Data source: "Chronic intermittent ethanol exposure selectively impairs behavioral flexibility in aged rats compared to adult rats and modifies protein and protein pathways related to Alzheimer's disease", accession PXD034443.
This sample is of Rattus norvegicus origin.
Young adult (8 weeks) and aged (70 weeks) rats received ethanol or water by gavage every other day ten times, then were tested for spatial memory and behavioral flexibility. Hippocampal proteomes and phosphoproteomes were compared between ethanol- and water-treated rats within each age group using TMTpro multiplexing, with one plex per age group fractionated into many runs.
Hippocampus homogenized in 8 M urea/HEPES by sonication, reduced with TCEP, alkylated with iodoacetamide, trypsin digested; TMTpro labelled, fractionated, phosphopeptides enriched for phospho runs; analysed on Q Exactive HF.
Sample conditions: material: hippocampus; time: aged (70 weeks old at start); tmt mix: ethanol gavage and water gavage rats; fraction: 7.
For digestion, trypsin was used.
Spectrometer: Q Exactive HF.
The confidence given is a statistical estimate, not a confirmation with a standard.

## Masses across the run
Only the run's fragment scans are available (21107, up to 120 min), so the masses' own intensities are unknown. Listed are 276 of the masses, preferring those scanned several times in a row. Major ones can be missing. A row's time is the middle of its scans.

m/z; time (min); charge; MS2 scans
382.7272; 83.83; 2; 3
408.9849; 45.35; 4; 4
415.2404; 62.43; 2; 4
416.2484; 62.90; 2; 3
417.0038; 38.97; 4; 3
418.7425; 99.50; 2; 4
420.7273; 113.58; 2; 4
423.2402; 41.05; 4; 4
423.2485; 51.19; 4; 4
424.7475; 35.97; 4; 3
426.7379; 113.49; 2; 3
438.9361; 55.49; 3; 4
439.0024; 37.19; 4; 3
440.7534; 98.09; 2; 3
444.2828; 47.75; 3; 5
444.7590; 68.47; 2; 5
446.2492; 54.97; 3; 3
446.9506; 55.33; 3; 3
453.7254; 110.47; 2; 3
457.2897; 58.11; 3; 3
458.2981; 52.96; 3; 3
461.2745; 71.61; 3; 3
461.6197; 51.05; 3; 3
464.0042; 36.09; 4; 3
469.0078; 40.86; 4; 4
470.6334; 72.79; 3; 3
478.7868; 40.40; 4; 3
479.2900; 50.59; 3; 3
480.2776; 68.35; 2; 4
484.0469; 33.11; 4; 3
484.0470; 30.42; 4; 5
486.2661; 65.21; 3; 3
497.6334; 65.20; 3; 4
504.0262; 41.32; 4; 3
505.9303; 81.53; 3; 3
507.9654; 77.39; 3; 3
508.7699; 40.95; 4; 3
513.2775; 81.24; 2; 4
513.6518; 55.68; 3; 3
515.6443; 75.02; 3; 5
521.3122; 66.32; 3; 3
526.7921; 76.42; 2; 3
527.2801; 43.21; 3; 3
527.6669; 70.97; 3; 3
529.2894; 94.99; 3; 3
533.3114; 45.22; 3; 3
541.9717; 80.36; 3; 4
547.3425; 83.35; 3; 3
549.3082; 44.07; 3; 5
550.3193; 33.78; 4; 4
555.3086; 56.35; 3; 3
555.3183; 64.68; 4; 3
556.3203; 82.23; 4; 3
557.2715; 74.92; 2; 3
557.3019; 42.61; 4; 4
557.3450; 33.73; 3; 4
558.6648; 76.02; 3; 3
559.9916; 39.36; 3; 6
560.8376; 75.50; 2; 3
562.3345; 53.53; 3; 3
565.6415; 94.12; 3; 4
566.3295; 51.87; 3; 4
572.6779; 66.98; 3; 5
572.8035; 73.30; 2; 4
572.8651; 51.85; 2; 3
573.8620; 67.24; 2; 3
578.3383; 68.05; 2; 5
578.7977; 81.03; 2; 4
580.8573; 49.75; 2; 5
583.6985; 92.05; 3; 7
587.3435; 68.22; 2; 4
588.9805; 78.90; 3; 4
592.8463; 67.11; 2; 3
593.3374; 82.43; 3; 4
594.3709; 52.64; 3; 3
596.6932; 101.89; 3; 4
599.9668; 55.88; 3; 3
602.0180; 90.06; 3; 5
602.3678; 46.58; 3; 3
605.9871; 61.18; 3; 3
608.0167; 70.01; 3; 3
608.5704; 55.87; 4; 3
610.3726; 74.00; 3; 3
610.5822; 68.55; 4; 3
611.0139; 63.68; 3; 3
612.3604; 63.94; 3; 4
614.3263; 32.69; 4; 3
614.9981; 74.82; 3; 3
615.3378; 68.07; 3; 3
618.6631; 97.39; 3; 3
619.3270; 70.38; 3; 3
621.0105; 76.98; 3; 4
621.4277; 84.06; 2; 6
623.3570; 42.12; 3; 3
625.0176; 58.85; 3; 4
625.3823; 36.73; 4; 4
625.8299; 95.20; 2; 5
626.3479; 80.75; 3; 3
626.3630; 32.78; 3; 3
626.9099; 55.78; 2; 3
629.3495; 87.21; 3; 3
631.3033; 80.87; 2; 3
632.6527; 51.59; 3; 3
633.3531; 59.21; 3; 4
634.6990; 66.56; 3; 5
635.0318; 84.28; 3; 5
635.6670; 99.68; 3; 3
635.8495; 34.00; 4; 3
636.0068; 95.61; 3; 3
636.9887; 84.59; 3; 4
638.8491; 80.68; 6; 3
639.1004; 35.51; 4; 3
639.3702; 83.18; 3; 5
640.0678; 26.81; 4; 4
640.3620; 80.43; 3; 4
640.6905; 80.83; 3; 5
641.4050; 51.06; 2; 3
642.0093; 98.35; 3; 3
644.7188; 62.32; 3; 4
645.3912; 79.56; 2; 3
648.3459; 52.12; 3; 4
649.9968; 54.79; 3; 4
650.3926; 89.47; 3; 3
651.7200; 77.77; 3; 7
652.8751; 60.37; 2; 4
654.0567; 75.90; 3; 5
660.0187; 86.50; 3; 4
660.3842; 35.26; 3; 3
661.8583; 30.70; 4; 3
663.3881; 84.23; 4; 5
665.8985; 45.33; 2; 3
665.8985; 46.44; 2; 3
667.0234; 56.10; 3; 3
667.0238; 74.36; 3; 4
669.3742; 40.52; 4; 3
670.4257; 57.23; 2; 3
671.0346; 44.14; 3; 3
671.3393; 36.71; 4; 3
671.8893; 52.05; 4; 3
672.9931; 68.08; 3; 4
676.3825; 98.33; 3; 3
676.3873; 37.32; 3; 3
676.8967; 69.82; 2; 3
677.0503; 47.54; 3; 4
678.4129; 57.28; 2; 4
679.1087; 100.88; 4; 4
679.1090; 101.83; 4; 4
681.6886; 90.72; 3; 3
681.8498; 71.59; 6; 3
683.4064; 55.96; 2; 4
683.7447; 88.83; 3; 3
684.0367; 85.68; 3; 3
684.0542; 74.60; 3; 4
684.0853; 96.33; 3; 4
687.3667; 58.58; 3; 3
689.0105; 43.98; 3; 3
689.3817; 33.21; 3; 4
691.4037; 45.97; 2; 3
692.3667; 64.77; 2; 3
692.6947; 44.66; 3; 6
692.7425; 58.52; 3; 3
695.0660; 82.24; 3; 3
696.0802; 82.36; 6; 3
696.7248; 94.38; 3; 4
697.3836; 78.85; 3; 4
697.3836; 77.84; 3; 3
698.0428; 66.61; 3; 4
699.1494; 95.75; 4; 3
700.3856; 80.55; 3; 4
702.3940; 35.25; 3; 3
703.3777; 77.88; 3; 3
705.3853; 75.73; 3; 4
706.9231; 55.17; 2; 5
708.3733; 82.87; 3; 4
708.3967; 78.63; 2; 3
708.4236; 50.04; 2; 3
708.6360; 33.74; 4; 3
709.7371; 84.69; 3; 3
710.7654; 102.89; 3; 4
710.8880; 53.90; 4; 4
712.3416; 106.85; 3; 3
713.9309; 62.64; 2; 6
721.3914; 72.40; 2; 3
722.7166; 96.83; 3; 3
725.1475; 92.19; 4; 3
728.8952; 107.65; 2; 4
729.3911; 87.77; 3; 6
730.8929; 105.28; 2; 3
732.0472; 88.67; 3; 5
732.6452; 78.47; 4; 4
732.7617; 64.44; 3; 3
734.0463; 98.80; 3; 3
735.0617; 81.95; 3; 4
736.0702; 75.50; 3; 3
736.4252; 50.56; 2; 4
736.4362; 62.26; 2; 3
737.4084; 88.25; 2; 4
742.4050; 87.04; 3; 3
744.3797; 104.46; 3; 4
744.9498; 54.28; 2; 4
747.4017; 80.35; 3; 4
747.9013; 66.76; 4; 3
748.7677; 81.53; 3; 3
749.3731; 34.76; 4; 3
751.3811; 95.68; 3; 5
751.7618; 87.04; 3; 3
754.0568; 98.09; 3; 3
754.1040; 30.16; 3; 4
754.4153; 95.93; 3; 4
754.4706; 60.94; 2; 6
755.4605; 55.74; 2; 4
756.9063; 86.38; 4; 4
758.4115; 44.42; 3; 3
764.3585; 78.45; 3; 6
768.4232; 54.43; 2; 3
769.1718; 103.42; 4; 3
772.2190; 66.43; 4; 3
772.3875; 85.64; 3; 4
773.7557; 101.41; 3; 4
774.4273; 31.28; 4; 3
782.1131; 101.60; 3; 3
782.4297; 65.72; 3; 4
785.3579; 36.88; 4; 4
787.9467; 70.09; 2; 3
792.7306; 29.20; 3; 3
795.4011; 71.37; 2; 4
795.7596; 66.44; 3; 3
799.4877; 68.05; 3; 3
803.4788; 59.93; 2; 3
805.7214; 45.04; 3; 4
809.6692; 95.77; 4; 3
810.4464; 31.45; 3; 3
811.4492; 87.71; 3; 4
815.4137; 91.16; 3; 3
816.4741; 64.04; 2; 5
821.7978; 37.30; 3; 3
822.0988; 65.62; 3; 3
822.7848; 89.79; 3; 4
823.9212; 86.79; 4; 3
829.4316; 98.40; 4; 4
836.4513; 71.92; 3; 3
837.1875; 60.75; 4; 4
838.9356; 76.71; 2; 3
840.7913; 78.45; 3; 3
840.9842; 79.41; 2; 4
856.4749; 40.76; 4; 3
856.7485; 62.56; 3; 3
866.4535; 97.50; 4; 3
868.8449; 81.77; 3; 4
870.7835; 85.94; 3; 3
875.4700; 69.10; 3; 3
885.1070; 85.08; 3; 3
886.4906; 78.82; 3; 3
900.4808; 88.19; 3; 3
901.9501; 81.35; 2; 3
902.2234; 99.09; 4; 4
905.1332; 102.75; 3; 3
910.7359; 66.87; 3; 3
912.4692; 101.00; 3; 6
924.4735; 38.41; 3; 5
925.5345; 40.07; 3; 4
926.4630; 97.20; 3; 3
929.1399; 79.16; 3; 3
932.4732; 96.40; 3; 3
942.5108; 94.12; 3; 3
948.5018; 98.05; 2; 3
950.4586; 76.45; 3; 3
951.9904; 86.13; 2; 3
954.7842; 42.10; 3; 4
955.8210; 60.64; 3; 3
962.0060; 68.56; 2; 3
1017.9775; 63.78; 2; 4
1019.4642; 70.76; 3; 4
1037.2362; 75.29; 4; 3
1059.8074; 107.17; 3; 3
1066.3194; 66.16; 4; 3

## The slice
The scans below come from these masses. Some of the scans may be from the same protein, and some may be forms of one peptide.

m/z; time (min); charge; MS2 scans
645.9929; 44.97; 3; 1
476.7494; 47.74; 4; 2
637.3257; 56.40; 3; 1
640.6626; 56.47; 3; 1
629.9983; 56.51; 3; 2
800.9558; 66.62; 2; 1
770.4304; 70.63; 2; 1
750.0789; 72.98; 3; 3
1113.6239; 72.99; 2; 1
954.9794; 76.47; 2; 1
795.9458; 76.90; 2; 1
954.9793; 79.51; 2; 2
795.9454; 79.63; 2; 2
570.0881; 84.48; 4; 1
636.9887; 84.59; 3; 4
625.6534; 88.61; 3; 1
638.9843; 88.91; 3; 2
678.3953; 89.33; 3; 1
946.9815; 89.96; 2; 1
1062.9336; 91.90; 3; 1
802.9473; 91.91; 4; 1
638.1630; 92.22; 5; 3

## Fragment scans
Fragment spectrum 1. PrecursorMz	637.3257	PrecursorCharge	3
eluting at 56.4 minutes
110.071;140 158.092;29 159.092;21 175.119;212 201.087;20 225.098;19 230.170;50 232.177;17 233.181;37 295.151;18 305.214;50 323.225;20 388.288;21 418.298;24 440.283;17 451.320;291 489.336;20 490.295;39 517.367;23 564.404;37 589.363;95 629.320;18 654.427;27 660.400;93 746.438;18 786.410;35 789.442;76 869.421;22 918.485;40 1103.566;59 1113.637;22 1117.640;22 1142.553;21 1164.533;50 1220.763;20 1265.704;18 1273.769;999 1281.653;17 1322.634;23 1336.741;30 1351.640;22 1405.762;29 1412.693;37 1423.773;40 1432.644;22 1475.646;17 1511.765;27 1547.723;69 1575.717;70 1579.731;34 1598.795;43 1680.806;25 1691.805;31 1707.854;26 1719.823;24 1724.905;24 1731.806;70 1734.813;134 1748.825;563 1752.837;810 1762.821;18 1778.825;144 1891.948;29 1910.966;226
Labelled peaks: -
Peptide call: unidentified

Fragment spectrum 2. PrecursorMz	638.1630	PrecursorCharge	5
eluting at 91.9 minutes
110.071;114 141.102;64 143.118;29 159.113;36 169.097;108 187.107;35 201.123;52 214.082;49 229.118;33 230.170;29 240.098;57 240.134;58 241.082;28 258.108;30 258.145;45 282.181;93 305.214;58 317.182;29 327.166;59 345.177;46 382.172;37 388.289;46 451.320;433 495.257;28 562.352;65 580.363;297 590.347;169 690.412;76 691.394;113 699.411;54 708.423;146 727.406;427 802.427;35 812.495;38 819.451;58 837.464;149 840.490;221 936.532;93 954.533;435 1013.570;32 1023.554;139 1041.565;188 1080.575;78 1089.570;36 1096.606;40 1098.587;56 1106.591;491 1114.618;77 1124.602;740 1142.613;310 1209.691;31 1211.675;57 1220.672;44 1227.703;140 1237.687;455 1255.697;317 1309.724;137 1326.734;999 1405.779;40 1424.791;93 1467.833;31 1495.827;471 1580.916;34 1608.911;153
Labelled peaks: immonium H at 110.071, internal AP-CO at 141.102, internal SV-CO at 159.113, internal AP at 169.097, internal SV at 187.107, internal IS at 201.123, internal VE at 229.118, internal EQ-H2O at 240.098, internal APA at 240.134, internal EQ at 258.108, internal SGL at 258.145, internal IAP at 282.181, whole tag at 305.214, internal ISSG at 345.177, y(1) at 451.320, a(3) at 562.352, y(2) at 580.363, b(3) at 590.347, y(3)-H2O at 690.412, y(3)-NH3 at 691.394, a(4) at 699.411, y(3) at 708.423, b(4) at 727.406, a(5) at 812.495, y(4)-H2O at 819.451, y(4) at 837.464, b(5) at 840.490, y(5) at 936.532, b(6) at 954.533, a(7) at 1013.570, b(7)-H2O at 1023.554, b(7) at 1041.565, a(8) at 1114.618, b(8)-H2O at 1124.602, b(8) at 1142.613, a(9) at 1227.703, b(9)-H2O at 1237.687, b(9) at 1255.697, b(10) at 1326.734, b(11)-H2O at 1405.779
Peptide call: [+304.2071]-AVDHINSTIAPALISSGLSVVEQEK[+304.2071] [near certain, 99%]
Source protein: Gamma-enolase (Eno2, P07323)

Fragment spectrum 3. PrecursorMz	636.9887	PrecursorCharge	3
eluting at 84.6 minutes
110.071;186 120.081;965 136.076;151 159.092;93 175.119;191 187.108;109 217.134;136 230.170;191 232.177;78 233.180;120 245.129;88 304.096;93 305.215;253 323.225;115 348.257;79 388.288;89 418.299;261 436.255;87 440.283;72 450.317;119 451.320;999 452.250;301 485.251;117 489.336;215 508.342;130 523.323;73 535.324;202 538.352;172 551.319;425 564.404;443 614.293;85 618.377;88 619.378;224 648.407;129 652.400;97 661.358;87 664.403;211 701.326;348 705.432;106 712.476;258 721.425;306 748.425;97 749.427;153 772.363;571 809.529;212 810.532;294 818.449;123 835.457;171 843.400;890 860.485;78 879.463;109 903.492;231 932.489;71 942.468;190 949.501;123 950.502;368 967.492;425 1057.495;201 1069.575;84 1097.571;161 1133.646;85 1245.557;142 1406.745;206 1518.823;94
Labelled peaks: immonium F at 120.081, immonium Y at 136.076, y(1) at 175.119, internal GMD at 304.096, whole tag at 305.215, b(1) at 452.250, y(3) at 485.251, a(2) at 523.323, b(2) at 551.319, y(4) at 614.293, b(3) at 664.403, y(5) at 701.326, b(4) at 721.425, y(6) at 772.363, y(7) at 843.400, b(6)-CH4SO at 903.492, y(8) at 942.468, b(6) at 967.492, y(9) at 1057.495, y(11) at 1245.557
Peptide call: [+304.2071]-M[+15.9949]VIGMDVAASEFYR [near certain, 98%]
Source protein: Gamma-enolase (Eno2, P07323)

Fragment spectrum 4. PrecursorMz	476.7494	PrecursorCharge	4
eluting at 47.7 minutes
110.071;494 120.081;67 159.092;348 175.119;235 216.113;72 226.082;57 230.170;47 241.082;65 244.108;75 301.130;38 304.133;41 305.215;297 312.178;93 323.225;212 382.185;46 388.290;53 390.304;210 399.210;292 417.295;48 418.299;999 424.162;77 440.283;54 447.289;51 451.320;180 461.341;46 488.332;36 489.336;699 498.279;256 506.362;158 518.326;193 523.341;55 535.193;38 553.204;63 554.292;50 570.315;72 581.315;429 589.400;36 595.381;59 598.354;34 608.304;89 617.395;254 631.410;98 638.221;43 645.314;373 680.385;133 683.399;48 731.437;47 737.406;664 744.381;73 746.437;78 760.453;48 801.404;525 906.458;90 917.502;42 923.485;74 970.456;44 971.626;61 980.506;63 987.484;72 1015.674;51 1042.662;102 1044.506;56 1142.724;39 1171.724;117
Labelled peaks: immonium H at 110.071, immonium W at 159.092, y(1) at 175.119, internal GW-CO at 216.113, internal GW at 244.108, internal GWG at 301.130, internal GVM[+15.9949] at 304.133, whole tag at 305.215, y(2) at 312.178, y(3)-NH3 at 382.185, a(1) at 390.304, y(3) at 399.210, b(1) at 418.299, a(2) at 461.341, b(2) at 489.336, y(4) at 498.279, y(5)-CH4SO at 581.315, a(3) at 589.400, b(3) at 617.395, y(5) at 645.314, y(6)-CH4SO at 680.385, y(7)-CH4SO at 737.406, y(6) at 744.381, b(4) at 746.437, y(7) at 801.404, b(6) at 917.502, y(8)-CH4SO at 923.485, y(8)-NH3 at 970.456, y(9)-CH4SO at 980.506, y(8) at 987.484, y(9) at 1044.506
Peptide call: [+304.2071]-LAQENGWGVM[+15.9949]VSHR [near certain, 99%]
Source protein: Gamma-enolase (Eno2, P07323)

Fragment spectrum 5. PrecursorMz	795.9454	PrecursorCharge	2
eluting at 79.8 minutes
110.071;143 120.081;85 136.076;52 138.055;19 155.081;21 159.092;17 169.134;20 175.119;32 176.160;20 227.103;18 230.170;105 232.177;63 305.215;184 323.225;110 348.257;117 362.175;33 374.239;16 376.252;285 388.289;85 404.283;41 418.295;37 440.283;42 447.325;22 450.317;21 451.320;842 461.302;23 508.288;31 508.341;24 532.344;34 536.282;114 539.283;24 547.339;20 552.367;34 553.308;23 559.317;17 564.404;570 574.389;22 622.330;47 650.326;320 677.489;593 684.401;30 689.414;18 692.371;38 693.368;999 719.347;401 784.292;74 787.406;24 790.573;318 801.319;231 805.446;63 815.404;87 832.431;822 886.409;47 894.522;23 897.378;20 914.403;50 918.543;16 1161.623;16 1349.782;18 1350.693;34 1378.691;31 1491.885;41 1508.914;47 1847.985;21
Labelled peaks: whole tag at 305.215, a(1) at 348.257, b(1) at 376.252, y(1) at 451.320, a(2) at 508.288, b(2) at 536.282, y(2) at 564.404, a(3) at 622.330, b(3) at 650.326, y(3) at 677.489, b(4)-NH3 at 784.292, y(4) at 790.573, b(4) at 801.319, a(5) at 886.409, b(5)-NH3 at 897.378, b(5) at 914.403
Peptide call: [+304.2071]-AC[+57.0215]NC[+47.9847]LLLK[+304.2071] [very likely, 90%]
Source protein: Gamma-enolase (Eno2, P07323) (or a close relative)

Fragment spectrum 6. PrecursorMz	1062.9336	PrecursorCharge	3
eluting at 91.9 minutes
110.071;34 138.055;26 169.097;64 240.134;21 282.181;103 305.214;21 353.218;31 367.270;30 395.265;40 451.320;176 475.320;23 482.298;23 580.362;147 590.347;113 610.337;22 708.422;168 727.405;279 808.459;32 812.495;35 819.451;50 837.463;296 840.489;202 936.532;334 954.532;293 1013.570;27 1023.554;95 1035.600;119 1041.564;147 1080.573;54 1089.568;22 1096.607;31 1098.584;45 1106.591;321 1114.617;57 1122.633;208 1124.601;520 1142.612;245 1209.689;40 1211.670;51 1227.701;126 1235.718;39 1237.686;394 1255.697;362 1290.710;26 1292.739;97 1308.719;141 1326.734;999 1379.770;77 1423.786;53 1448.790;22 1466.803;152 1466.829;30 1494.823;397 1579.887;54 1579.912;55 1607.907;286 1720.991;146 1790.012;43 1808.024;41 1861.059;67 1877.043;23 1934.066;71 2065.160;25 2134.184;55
The same neutral mass as scan 2, in a different charge state and at about the same time. Shared peaks include scan 2's b(8), b(9), b(10), y(1), y(2), y(3), y(4) and y(5).
Labelled peaks: immonium H at 110.071, internal AP at 169.097, internal APA at 240.134, internal IAP at 282.181, whole tag at 305.214, internal IAPA at 353.218, internal PALI at 395.265, y(1) at 451.320, b(2) at 475.320, internal PALIS at 482.298, y(2) at 580.362, b(3) at 590.347, y(3) at 708.422, b(4) at 727.405, a(5) at 812.495, y(4)-H2O at 819.451, y(4) at 837.463, b(5) at 840.489, y(5) at 936.532, b(6) at 954.532, a(7) at 1013.570, b(7)-H2O at 1023.554, y(6) at 1035.600, b(7) at 1041.564, a(8) at 1114.617, y(7) at 1122.633, b(8)-H2O at 1124.601, b(8) at 1142.612, a(9) at 1227.701, y(8) at 1235.718, b(9)-H2O at 1237.686, b(9) at 1255.697, y(22)-NH3++ at 1290.710, y(9) at 1292.739, b(10)-H2O at 1308.719, b(10) at 1326.734, y(10) at 1379.770, b(11) at 1423.786, y(11)-H2O at 1448.790, y(11) at 1466.803, a(12) at 1466.829, b(12) at 1494.823, y(12) at 1579.887, a(13) at 1579.912, b(13) at 1607.907, b(14) at 1720.991, b(15)-H2O at 1790.012, b(15) at 1808.024, y(15) at 1861.059, b(16)-H2O at 1877.043, b(17)-H2O at 1934.066, b(18) at 2065.160, b(19)-H2O at 2134.184
Peptide call: [+304.2071]-AVDHINSTIAPALISSGLSVVEQEK[+304.2071] [near certain, 99%]
Source protein: Gamma-enolase (Eno2, P07323)

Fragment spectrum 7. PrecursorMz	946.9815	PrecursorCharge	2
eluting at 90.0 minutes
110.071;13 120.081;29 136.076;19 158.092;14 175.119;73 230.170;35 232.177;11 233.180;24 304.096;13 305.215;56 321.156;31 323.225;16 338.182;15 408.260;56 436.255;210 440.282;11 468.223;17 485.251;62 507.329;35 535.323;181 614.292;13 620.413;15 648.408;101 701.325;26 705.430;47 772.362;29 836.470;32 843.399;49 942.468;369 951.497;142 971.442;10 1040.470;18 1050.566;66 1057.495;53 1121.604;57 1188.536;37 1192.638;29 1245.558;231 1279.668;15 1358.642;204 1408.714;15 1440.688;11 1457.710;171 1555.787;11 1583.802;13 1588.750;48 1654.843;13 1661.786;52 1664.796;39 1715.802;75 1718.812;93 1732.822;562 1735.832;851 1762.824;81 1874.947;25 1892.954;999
Relative to scan 3, this peptide measures about 16.00 Da lighter. Recurring here: that scan's y(3), y(4), y(5), y(6), y(7), y(8), y(9) and y(11). Shifted by that mass: that scan's b(1) to 436.255, b(2) to 535.323, b(3) to 648.408, b(4) to 705.430, b(6) to 951.497.
Labelled peaks: immonium F at 120.081, immonium Y at 136.076, y(1)-NH3 at 158.092, y(1) at 175.119, internal GMD at 304.096, whole tag at 305.215, y(2)-NH3 at 321.156, y(2) at 338.182, a(1) at 408.260, b(1) at 436.255, y(3)-NH3 at 468.223, y(3) at 485.251, a(2) at 507.329, b(2) at 535.323, y(4) at 614.292, a(3) at 620.413, b(3) at 648.408, y(5) at 701.325, b(4) at 705.430, y(6) at 772.362, b(5) at 836.470, y(7) at 843.399, y(8) at 942.468, b(6) at 951.497, y(9)-NH3 at 1040.470, b(7) at 1050.566, y(9) at 1057.495, b(8) at 1121.604, y(10) at 1188.536, b(9) at 1192.638, y(11) at 1245.558, b(10) at 1279.668, y(12) at 1358.642, b(11) at 1408.714, y(13)-NH3 at 1440.688, y(13) at 1457.710, b(12) at 1555.787, parent at 1892.954
Peptide call: [+304.2071]-MVIGMDVAASEFYR [near certain, 99%]
Source protein: Gamma-enolase (Eno2, P07323)

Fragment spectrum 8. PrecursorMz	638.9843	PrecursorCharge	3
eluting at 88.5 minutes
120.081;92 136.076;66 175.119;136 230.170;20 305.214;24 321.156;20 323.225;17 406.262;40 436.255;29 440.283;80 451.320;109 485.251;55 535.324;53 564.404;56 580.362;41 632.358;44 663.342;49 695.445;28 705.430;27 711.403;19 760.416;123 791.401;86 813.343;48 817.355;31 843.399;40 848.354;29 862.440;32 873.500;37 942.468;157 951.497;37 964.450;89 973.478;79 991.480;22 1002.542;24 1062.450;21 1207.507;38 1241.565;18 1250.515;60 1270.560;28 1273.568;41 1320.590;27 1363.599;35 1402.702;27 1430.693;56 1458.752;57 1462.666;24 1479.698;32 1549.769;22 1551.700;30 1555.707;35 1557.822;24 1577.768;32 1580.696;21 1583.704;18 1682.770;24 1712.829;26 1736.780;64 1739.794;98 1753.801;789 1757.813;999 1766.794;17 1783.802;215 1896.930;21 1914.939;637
Against scan 7, this peptide measures about 21.98 Da heavier. The peaks in common include scan 7's b(1), b(2), b(4), y(1), y(3), y(7) and y(8). Moved by the same mass: scan 7's b(6) to 973.478, b(11) to 1430.693, b(12) to 1577.768, y(13) to 1479.698.
Labelled peaks: immonium F at 120.081, immonium Y at 136.076, y(1) at 175.119, whole tag at 305.214, y(2)-NH3 at 321.156, b(1) at 436.255, y(3) at 485.251, b(2) at 535.324, b(4) at 705.430, y(7) at 843.399, y(8) at 942.468, b(6) at 973.478, y(9)-NH3 at 1062.450, y(11)-NH3 at 1250.515, y(12)-NH3 at 1363.599, a(11) at 1402.702, b(11) at 1430.693, y(13)-NH3 at 1462.666, y(13) at 1479.698, a(12) at 1549.769, b(12) at 1577.768, parent at 1914.939
Peptide call: [+304.2071]-MVIGMDVAASEFYR with a sodium ion in place of a proton (+21.982 Da) (unlocalised) [very likely, 90%]
Source protein: Gamma-enolase (Eno2, P07323)

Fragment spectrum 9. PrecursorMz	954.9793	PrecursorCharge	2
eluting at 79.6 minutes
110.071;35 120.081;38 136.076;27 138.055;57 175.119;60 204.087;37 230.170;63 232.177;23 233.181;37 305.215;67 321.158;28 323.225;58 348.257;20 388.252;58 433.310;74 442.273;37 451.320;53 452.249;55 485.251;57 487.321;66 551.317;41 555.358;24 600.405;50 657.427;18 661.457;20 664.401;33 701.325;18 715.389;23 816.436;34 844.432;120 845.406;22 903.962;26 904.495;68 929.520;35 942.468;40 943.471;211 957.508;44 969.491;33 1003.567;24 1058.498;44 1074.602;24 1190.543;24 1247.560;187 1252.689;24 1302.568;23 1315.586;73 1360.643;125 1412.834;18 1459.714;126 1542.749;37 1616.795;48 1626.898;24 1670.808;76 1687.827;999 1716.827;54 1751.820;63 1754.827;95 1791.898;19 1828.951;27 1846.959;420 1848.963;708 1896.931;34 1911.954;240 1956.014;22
The same neutral mass as scan 3, at another charge, but 5 min earlier. Recurring here: scan 3's b(1), b(2), b(3), y(1), y(3), y(5) and y(8).
Labelled peaks: immonium F at 120.081, immonium Y at 136.076, y(1) at 175.119, whole tag at 305.215, y(2)-NH3 at 321.158, b(1) at 452.249, y(3) at 485.251, b(2)-CH4SO at 487.321, b(2) at 551.317, b(3)-CH4SO at 600.405, b(4)-CH4SO at 657.427, b(3) at 664.401, y(5) at 701.325, y(8) at 942.468, b(13)-H2O at 1716.827
Peptide call: [+304.2071]-M[+15.9949]VIGMDVAASEFYR [very likely, 90%]
Source protein: Gamma-enolase (Eno2, P07323)

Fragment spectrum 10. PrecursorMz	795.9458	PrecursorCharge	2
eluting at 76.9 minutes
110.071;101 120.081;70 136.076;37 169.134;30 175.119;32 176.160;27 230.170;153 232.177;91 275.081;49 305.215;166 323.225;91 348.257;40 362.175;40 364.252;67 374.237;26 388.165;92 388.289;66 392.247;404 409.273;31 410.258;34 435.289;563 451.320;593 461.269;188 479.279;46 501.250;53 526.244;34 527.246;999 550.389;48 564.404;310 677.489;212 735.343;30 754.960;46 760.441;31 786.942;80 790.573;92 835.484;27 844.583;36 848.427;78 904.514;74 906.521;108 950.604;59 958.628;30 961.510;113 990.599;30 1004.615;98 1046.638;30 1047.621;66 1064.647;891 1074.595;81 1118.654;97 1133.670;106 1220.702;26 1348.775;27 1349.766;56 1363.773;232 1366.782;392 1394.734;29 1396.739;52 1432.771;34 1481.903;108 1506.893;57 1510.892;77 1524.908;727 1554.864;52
Same precursor as scan 5, but 3 min earlier. A modification may sit on another residue here, which would move the fragments between the two sites. Recurring here: scan 5's y(1), y(2), y(3) and y(4).
Labelled peaks: whole tag at 305.215, a(1) at 348.257, internal NC[+57.0215]L at 388.165, y(1) at 451.320, internal NC[+57.0215]LL at 501.250, b(2) at 527.246, y(2) at 564.404, y(3) at 677.489, parent-H2O++ at 786.942, y(4) at 790.573, y(5) at 950.604, y(6)-NH3 at 1047.621, y(6) at 1064.647
Peptide call: [+304.2071]-AC[+47.9847]NC[+57.0215]LLLK[+304.2071] [very likely, 90%]
Source protein: Gamma-enolase (Eno2, P07323) (or a close relative)

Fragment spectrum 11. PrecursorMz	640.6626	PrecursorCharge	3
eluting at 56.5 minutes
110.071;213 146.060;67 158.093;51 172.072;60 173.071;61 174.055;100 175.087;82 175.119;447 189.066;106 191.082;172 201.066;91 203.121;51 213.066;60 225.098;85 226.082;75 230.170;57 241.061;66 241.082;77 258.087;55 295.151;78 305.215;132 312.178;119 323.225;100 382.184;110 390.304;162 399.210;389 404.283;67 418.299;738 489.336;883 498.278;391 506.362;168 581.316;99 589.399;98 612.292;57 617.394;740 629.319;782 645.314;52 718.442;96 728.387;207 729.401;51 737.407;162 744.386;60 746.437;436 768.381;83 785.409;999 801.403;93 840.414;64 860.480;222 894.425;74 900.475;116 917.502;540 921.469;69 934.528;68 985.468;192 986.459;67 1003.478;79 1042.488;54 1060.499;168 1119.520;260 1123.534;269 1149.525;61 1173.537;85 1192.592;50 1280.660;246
Against scan 4, the neutral mass is about 16.00 Da heavier. Recurring here: scan 4's b(2), b(3), b(4), b(6), y(1), y(2), y(3) and y(4). Shifted by that mass: scan 4's y(8) to 1003.478, y(9) to 1060.499.
Labelled peaks: immonium H at 110.071, y(1)-NH3 at 158.093, internal NG at 172.072, y(1) at 175.119, internal SH at 225.098, y(2)-NH3 at 295.151, whole tag at 305.215, y(2) at 312.178, y(3)-NH3 at 382.184, a(1) at 390.304, y(3) at 399.210, b(1) at 418.299, b(2) at 489.336, y(4) at 498.278, a(3) at 589.399, y(5)-NH3 at 612.292, b(3) at 617.394, y(5) at 629.319, a(4) at 718.442, y(6) at 728.387, b(4) at 746.437, y(7)-NH3 at 768.381, y(7) at 785.409, b(5) at 860.480, b(6)-NH3 at 900.475, b(6) at 917.502, y(8)-H2O at 985.468, y(8)-NH3 at 986.459, y(8) at 1003.478, y(9)-H2O at 1042.488, y(9) at 1060.499, b(8) at 1192.592
Peptide call: [+304.2071]-LAQENGW[+31.9898]GVMVSHR [very likely, 90%]
Source protein: Gamma-enolase (Eno2, P07323)

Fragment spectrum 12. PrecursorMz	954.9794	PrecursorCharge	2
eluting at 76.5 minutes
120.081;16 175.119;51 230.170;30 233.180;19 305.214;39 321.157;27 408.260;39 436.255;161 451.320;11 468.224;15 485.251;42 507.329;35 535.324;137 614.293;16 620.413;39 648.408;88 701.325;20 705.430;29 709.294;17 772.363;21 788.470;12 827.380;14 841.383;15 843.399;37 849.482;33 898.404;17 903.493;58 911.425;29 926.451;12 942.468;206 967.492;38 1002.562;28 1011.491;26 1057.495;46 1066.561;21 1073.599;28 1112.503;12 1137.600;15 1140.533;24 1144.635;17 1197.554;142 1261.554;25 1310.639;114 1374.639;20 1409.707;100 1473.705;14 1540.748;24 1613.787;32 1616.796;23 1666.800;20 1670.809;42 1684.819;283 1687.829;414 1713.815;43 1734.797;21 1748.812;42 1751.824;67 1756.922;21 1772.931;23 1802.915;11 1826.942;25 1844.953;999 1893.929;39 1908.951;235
Same neutral mass as scan 3, in a different charge state, but 8 min earlier. A modification may sit on another residue here, which would move the fragments between the two sites. The peaks in common include scan 3's y(1), y(3), y(4), y(5), y(6), y(7), y(8) and y(9).
Labelled peaks: immonium F at 120.081, y(1) at 175.119, whole tag at 305.214, y(2)-NH3 at 321.157, a(1) at 408.260, b(1) at 436.255, y(3)-NH3 at 468.224, y(3) at 485.251, a(2) at 507.329, b(2) at 535.324, y(4) at 614.293, a(3) at 620.413, b(3) at 648.408, y(5) at 701.325, b(4) at 705.430, y(6) at 772.363, b(5)-CH4SO at 788.470, y(7) at 843.399, b(6)-CH4SO at 903.493, y(8) at 942.468, b(6) at 967.492, b(7)-CH4SO at 1002.562, y(9) at 1057.495, b(7) at 1066.561, b(8)-CH4SO at 1073.599, b(8) at 1137.600, y(10)-CH4SO at 1140.533, b(9)-CH4SO at 1144.635, y(11)-CH4SO at 1197.554, y(11) at 1261.554, y(12)-CH4SO at 1310.639, y(12) at 1374.639, y(13)-CH4SO at 1409.707, y(13) at 1473.705, parent at 1908.951
Peptide call: [+304.2071]-MVIGM[+15.9949]DVAASEFYR [near certain, 99%]
Source protein: Gamma-enolase (Eno2, P07323)

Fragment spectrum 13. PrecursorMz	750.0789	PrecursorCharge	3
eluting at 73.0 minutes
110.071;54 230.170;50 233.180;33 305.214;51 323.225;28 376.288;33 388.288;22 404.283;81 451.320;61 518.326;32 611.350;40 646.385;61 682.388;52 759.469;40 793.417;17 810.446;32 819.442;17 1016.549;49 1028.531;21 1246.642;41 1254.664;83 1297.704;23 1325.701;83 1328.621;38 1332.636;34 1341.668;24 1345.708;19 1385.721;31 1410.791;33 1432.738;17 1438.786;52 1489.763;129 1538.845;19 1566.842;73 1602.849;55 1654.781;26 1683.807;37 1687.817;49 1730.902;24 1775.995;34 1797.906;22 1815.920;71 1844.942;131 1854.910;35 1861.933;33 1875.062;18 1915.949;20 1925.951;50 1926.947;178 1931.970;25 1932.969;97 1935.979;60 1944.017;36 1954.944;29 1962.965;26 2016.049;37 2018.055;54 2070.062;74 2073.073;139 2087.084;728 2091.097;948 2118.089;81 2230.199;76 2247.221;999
Labelled peaks: whole tag at 305.214, a(1) at 376.288, b(1) at 404.283, y(1) at 451.320, b(2) at 518.326, y(2) at 611.350, b(3) at 646.385, y(3) at 682.388, b(4) at 759.469, y(4)-NH3 at 793.417, y(4) at 810.446, y(8) at 1246.642, b(9) at 1254.664, a(10) at 1297.704, b(10) at 1325.701, y(9) at 1345.708, a(11) at 1410.791, y(10) at 1432.738, b(11) at 1438.786, y(11) at 1489.763, a(12) at 1538.845, b(12) at 1566.842, y(12) at 1602.849, y(13) at 1730.902, b(14) at 1797.906, y(14) at 1844.942
Peptide call: [+304.2071]-VNQIGSVTEAIQAC[+57.0215]K[+304.2071] with a sodium ion in place of a proton (+21.982 Da) (unlocalised) [very likely, 90%]
Source protein: Gamma-enolase (Eno2, P07323)

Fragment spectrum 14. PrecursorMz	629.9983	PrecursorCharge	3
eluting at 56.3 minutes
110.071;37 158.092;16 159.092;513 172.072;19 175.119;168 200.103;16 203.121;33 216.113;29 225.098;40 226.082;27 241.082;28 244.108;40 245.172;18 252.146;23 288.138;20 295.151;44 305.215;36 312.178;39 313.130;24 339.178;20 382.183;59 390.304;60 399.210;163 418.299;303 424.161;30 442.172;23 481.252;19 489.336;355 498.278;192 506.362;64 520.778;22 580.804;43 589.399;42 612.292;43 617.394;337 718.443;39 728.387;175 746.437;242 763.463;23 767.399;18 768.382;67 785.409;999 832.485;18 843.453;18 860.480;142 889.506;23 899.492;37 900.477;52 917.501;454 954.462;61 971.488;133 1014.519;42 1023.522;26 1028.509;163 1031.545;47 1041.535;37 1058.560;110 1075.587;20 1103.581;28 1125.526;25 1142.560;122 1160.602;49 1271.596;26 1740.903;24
Compared with scan 4, the neutral mass is about 16.00 Da lighter. Recurring here: that scan's b(2), b(3), b(4), b(6), y(1), y(2), y(3) and y(4). Shifted by that mass: that scan's y(6) to 728.387, y(7) to 785.409, y(8) to 971.488, y(9) to 1028.509.
Labelled peaks: immonium H at 110.071, y(1)-NH3 at 158.092, immonium W at 159.092, internal NG at 172.072, y(1) at 175.119, internal AQ at 200.103, internal GW-CO at 216.113, internal SH at 225.098, internal GW at 244.108, internal GVM at 288.138, y(2)-NH3 at 295.151, whole tag at 305.215, y(2) at 312.178, y(3)-NH3 at 382.183, a(1) at 390.304, y(3) at 399.210, b(1) at 418.299, y(4)-NH3 at 481.252, b(2) at 489.336, y(4) at 498.278, a(3) at 589.399, y(5)-NH3 at 612.292, b(3) at 617.394, a(4) at 718.443, y(6) at 728.387, b(4) at 746.437, y(7)-H2O at 767.399, y(7)-NH3 at 768.382, y(7) at 785.409, a(5) at 832.485, b(5)-NH3 at 843.453, b(5) at 860.480, a(6) at 889.506, b(6)-H2O at 899.492, b(6)-NH3 at 900.477, b(6) at 917.501, y(8)-NH3 at 954.462, y(8) at 971.488, y(9) at 1028.509, a(7) at 1075.587, b(7) at 1103.581, y(10)-NH3 at 1125.526, y(10) at 1142.560, b(8) at 1160.602, y(11) at 1271.596
Peptide call: [+304.2071]-LAQENGWGVMVSHR [near certain, 99%]
Source protein: Gamma-enolase (Eno2, P07323)

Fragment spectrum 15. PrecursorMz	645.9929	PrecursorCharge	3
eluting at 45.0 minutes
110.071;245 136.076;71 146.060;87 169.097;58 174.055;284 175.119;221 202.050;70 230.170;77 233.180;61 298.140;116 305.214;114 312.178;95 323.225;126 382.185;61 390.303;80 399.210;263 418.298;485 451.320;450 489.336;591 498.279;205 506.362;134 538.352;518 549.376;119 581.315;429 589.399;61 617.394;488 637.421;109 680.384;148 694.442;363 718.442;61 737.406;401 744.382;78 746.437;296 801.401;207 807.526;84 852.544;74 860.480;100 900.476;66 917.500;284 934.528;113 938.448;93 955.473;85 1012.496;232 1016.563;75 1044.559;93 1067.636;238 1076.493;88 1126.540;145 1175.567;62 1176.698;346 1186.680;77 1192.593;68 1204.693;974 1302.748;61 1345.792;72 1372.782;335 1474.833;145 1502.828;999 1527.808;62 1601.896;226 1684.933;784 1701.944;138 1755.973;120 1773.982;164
Against scan 11, this peptide measures about 15.99 Da heavier. Shared peaks include that scan's b(4), b(5), b(6), b(8), y(1), y(2), y(3) and y(4). Moved by the same mass: that scan's y(6) to 744.382, y(7) to 801.401, y(9) to 1076.493.
Labelled peaks: immonium H at 110.071, y(1) at 175.119, whole tag at 305.214, y(2) at 312.178, y(3)-NH3 at 382.185, a(1) at 390.303, y(3) at 399.210, b(1) at 418.298, b(2) at 489.336, y(4) at 498.279, y(5)-CH4SO at 581.315, a(3) at 589.399, b(3) at 617.394, y(6)-CH4SO at 680.384, a(4) at 718.442, y(7)-CH4SO at 737.406, y(6) at 744.382, b(4) at 746.437, y(7) at 801.401, b(5) at 860.480, b(6)-NH3 at 900.476, b(6) at 917.500, y(8)-CH4SO at 955.473, y(9)-CH4SO at 1012.496, y(9) at 1076.493, y(10)-CH4SO at 1126.540, b(8)-NH3 at 1175.567, b(8) at 1192.593
Peptide call: [+304.2071]-LAQENGW[+31.9898]GVM[+15.9949]VSHR [very likely, 90%]
Source protein: Gamma-enolase (Eno2, P07323)

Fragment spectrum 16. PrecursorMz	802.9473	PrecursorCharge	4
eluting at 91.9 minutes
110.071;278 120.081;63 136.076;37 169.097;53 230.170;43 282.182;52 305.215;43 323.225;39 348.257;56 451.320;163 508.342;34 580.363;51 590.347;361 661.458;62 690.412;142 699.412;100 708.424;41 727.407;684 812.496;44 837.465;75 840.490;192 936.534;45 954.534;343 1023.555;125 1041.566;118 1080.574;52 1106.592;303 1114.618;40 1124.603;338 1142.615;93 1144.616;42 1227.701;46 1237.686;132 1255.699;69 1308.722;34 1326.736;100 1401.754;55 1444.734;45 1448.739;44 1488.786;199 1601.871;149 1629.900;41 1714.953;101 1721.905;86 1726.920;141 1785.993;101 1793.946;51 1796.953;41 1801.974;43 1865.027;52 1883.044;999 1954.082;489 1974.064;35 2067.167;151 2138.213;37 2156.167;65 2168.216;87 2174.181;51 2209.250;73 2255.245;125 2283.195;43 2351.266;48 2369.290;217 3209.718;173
Labelled peaks: -
Peptide call: not identified

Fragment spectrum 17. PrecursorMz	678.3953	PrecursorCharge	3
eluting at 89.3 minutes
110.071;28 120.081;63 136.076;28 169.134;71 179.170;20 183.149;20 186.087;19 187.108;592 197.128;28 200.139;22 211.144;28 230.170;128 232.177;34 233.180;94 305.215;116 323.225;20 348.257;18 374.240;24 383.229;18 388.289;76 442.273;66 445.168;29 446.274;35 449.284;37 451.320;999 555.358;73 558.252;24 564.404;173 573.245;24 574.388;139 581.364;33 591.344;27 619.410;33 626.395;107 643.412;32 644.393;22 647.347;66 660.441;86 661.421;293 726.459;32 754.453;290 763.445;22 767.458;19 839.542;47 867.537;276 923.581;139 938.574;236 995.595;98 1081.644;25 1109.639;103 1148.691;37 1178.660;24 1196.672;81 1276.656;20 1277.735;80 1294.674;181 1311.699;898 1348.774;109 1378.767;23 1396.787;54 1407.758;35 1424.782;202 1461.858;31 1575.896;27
Labelled peaks: immonium H at 110.071, internal PV-CO at 169.134, internal LP-CO at 183.149, y(2) at 187.108, internal PV at 197.128, internal LP at 211.144, whole tag at 305.215, y(4) at 383.229, b(1) at 442.273, b(2) at 555.358, b(3) at 626.395, b(10)-H2O++ at 647.347, a(4) at 726.459, b(4) at 754.453, a(5) at 839.542, b(5) at 867.537, b(6) at 938.574, b(7) at 995.595, a(8) at 1081.644, b(8) at 1109.639, b(9)-H2O at 1178.660, b(9) at 1196.672, b(10)-NH3 at 1294.674, b(10) at 1311.699, a(11) at 1396.787, b(11) at 1424.782
Peptide call: [+304.2071]-HIAQLAGNSDLILPVPA [near certain, 99%]
Source protein: Gamma-enolase (Eno2, P07323)

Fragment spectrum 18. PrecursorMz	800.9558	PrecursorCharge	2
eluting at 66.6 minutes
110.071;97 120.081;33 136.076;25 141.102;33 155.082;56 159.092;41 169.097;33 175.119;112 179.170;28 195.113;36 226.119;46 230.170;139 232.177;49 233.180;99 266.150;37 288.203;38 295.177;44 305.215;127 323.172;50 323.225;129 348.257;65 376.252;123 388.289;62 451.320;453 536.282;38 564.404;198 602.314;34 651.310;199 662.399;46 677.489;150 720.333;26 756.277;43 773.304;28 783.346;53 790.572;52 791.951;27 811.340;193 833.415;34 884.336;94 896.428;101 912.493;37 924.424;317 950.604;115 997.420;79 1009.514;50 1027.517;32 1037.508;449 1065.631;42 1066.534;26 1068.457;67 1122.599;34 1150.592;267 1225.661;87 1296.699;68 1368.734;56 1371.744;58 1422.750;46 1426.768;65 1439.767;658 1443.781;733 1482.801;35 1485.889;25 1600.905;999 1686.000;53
Against scan 10, this peptide measures about 10.02 Da heavier. Recurring here: scan 10's y(1), y(2), y(3), y(4) and y(5).
Labelled peaks: whole tag at 305.215, a(1) at 348.257, b(1) at 376.252, y(1) at 451.320, b(2) at 536.282, y(2) at 564.404, b(3) at 651.310, y(3) at 677.489, a(4) at 783.346, y(4) at 790.572, parent-H2O++ at 791.951, b(4) at 811.340, a(5) at 896.428, b(5) at 924.424, y(5) at 950.604, a(6) at 1009.514, b(6) at 1037.508, y(6) at 1065.631, a(7) at 1122.599, b(7) at 1150.592, y(7) at 1225.661, parent at 1600.905
Peptide call: [+304.2071]-AC[+57.0215]N[+0.9840]C[+57.0215]LLLK[+304.2071] [near certain, 99%]
Source protein: Gamma-enolase (Eno2, P07323) (or a close relative)

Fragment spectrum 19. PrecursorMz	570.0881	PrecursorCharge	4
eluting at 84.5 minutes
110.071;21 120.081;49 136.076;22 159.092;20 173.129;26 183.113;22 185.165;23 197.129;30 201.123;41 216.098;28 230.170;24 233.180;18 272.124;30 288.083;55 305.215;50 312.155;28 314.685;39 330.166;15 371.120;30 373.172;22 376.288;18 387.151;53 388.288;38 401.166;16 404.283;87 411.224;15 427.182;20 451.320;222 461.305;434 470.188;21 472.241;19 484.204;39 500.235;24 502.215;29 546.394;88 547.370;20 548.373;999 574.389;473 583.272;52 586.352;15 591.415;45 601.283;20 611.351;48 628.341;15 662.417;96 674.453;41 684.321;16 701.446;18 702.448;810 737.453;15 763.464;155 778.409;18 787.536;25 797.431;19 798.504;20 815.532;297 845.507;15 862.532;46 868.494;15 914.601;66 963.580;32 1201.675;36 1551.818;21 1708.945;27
Labelled peaks: internal TV-CO at 173.129, internal TV-H2O at 183.113, internal TV at 201.123, internal TN at 216.098, internal VGD at 272.124, internal GDD at 288.083, whole tag at 305.215, internal DLT-H2O at 312.155, internal DLT at 330.166, a(1) at 376.288, internal VGDD at 387.151, internal GDDL at 401.166, b(1) at 404.283, y(1) at 451.320, b(2) at 461.305, a(3) at 546.394, y(2) at 548.373, b(3) at 574.389, y(3) at 662.417, a(4) at 674.453, b(4) at 702.448, y(4) at 763.464, a(5) at 787.536, b(5)-NH3 at 798.504, b(5) at 815.532, y(5)-NH3 at 845.507, y(5) at 862.532, b(6) at 914.601, y(6) at 963.580, b(9) at 1201.675
Peptide call: [+304.2071]-VGIQIVGDDLTVTNPK[+304.2071] [near certain, 99%]
Source protein: Gamma-enolase (Eno2, P07323)

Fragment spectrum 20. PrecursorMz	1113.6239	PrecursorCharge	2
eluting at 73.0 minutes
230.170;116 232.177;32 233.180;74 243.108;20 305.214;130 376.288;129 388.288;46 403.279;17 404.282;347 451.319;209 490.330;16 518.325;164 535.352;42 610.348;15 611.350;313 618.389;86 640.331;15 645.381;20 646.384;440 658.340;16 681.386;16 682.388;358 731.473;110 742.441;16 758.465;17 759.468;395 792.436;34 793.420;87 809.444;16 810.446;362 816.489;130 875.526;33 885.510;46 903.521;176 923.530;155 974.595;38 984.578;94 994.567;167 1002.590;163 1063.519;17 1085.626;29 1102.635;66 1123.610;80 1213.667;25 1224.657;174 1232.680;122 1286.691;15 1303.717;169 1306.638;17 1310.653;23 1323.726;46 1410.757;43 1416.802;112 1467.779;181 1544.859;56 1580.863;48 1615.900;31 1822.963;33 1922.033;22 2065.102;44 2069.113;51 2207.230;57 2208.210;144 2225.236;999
Compared with scan 13, the neutral mass is about 21.98 Da lighter. Recurring here: that scan's b(1), b(2), b(3), b(4), y(1), y(2), y(3) and y(4). Shifted by that mass: that scan's b(9) to 1232.680, b(10) to 1303.717, b(11) to 1416.802, b(12) to 1544.859, y(8) to 1224.657.
Labelled peaks: internal NQ at 243.108, whole tag at 305.214, a(1) at 376.288, b(1) at 404.282, y(1) at 451.319, a(2) at 490.330, b(2) at 518.325, y(2) at 611.350, a(3) at 618.389, b(3) at 646.384, y(3) at 682.388, a(4) at 731.473, b(4)-NH3 at 742.441, b(4) at 759.468, y(4)-H2O at 792.436, y(4)-NH3 at 793.420, y(4) at 810.446, b(5) at 816.489, a(6) at 875.526, b(6)-H2O at 885.510, b(6) at 903.521, y(5) at 923.530, a(7) at 974.595, b(7)-H2O at 984.578, y(6) at 994.567, b(7) at 1002.590, b(8)-H2O at 1085.626, y(7) at 1123.610, y(8) at 1224.657, b(9) at 1232.680, b(10)-NH3 at 1286.691, b(10) at 1303.717, y(9) at 1323.726, y(10) at 1410.757, b(11) at 1416.802, y(11) at 1467.779, b(12) at 1544.859, y(12) at 1580.863, b(13) at 1615.900, y(14) at 1822.963
Peptide call: [+304.2071]-VNQIGSVTEAIQAC[+57.0215]K[+304.2071] [near certain, 99%]
Source protein: Gamma-enolase (Eno2, P07323)

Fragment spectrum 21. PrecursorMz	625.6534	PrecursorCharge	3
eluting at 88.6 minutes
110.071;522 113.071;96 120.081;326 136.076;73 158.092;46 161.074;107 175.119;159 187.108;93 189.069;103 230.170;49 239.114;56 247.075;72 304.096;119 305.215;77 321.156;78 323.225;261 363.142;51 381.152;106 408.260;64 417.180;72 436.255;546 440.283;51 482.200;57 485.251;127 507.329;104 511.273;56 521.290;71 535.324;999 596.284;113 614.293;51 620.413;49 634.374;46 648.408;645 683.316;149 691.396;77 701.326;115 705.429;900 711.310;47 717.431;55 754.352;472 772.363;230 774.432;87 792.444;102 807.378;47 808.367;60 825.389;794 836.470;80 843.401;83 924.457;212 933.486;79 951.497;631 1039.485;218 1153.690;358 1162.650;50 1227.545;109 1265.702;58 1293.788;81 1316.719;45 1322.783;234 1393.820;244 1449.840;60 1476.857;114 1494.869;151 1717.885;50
Labelled peaks: -
Peptide call: not identified

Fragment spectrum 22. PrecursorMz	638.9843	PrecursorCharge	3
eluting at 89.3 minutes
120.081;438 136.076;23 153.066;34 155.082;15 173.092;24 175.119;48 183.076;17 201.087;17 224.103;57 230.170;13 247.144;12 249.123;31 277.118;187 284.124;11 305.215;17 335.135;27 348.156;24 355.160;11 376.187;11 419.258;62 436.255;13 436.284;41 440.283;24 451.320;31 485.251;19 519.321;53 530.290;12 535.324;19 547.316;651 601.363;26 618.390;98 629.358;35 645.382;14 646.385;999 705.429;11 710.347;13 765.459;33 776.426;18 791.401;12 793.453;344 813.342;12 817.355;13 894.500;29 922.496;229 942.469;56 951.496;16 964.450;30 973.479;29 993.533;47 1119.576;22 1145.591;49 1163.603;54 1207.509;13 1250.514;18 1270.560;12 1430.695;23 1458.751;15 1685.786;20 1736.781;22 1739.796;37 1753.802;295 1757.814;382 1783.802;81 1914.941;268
Labelled peaks: immonium F at 120.081, immonium Y at 136.076, y(1) at 175.119, whole tag at 305.215, b(1) at 436.255, y(3) at 485.251, b(2) at 535.324, b(4) at 705.429, y(8) at 942.469, b(6) at 973.479, y(11)-NH3 at 1250.514, b(11) at 1430.695, parent at 1914.941
Peptide call: [+304.2071]-MVIGMDVAASEFYR + a sodium ion in place of a proton (+21.982 Da) (site open) [toss-up, 40%]
Source protein: Gamma-enolase (Eno2, P07323), if the peptide is right

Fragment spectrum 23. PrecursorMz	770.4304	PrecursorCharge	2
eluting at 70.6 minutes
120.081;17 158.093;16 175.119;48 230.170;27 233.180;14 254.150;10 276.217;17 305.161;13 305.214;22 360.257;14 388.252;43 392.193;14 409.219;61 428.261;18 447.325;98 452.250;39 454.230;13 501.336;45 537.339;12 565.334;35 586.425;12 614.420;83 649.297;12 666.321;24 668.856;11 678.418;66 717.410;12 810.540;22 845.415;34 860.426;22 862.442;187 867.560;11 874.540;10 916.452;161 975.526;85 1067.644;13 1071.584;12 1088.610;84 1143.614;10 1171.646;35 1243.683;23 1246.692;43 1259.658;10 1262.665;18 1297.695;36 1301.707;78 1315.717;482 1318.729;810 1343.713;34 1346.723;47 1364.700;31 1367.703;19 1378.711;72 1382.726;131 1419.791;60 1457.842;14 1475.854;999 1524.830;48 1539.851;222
Labelled peaks: immonium F at 120.081, y(1)-NH3 at 158.093, y(1) at 175.119, y(2)-NH3 at 305.161, whole tag at 305.214, y(3)-NH3 at 392.193, y(3) at 409.219, b(1) at 452.250, b(2)-CH4SO at 501.336, a(2) at 537.339, b(2) at 565.334, b(3)-CH4SO at 614.420, y(6)-NH3 at 649.297, y(6) at 666.321, b(3) at 678.418, b(5)-CH4SO at 810.540, y(8)-NH3 at 845.415, y(8) at 862.442, b(6)-CH4SO at 867.560, b(5) at 874.540, y(9) at 975.526, b(8)-CH4SO at 1067.644, y(10)-NH3 at 1071.584, y(10) at 1088.610, parent at 1539.851
Peptide call: [+304.2071]-M[+15.9949]ILPVGAESFR [near certain, 99%]
Source protein: Gamma-enolase (Eno2, P07323)

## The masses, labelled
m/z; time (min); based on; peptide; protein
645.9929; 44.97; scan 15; [+304.2071]-LAQENGW[+31.9898]GVM[+15.9949]VSHR; Eno2
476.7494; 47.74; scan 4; [+304.2071]-LAQENGWGVM[+15.9949]VSHR; Eno2
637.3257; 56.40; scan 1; unknown; -
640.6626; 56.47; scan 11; [+304.2071]-LAQENGW[+31.9898]GVMVSHR; Eno2
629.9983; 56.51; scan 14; [+304.2071]-LAQENGWGVMVSHR; Eno2
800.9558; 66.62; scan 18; [+304.2071]-AC[+57.0215]N[+0.9840]C[+57.0215]LLLK[+304.2071]; Eno2 (or a close relative)
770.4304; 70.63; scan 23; [+304.2071]-M[+15.9949]ILPVGAESFR; Eno2
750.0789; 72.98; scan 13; [+304.2071]-VNQIGSVTEAIQAC[+57.0215]K[+304.2071] and a sodium ion in place of a proton (+21.982 Da), position not fixed by the fragments; Eno2
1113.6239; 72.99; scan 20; [+304.2071]-VNQIGSVTEAIQAC[+57.0215]K[+304.2071]; Eno2
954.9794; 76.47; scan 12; [+304.2071]-MVIGM[+15.9949]DVAASEFYR; Eno2
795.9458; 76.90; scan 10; [+304.2071]-AC[+47.9847]NC[+57.0215]LLLK[+304.2071]; Eno2 (or a close relative)
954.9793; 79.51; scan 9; [+304.2071]-M[+15.9949]VIGMDVAASEFYR; Eno2
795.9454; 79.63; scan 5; [+304.2071]-AC[+57.0215]NC[+47.9847]LLLK[+304.2071]; Eno2 (or a close relative)
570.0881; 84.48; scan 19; [+304.2071]-VGIQIVGDDLTVTNPK[+304.2071]; Eno2
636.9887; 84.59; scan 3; [+304.2071]-M[+15.9949]VIGMDVAASEFYR; Eno2
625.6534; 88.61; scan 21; unknown; -
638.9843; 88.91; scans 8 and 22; [+304.2071]-MVIGMDVAASEFYR with a sodium ion in place of a proton (+21.982 Da) (unlocalised); Eno2
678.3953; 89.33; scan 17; [+304.2071]-HIAQLAGNSDLILPVPA; Eno2
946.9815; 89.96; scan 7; [+304.2071]-MVIGMDVAASEFYR; Eno2
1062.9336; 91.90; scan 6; [+304.2071]-AVDHINSTIAPALISSGLSVVEQEK[+304.2071]; Eno2
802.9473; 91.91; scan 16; unknown; -
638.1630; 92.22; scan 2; [+304.2071]-AVDHINSTIAPALISSGLSVVEQEK[+304.2071]; Eno2

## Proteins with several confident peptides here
- Scans 2, 3, 4, 5, 6, 7, 8, 9, 10, 11, 12, 13, 14, 15, 17, 18, 19, 20 and 23: 8 peptides of Gamma-enolase (Eno2, P07323). These scans cover residues 65-89, 133-149, 169-179, 240-253, 311-326 and 336-372 of its 434 residues. 1 of the peptides could also come from a close relative. Scan 22 may belong here too.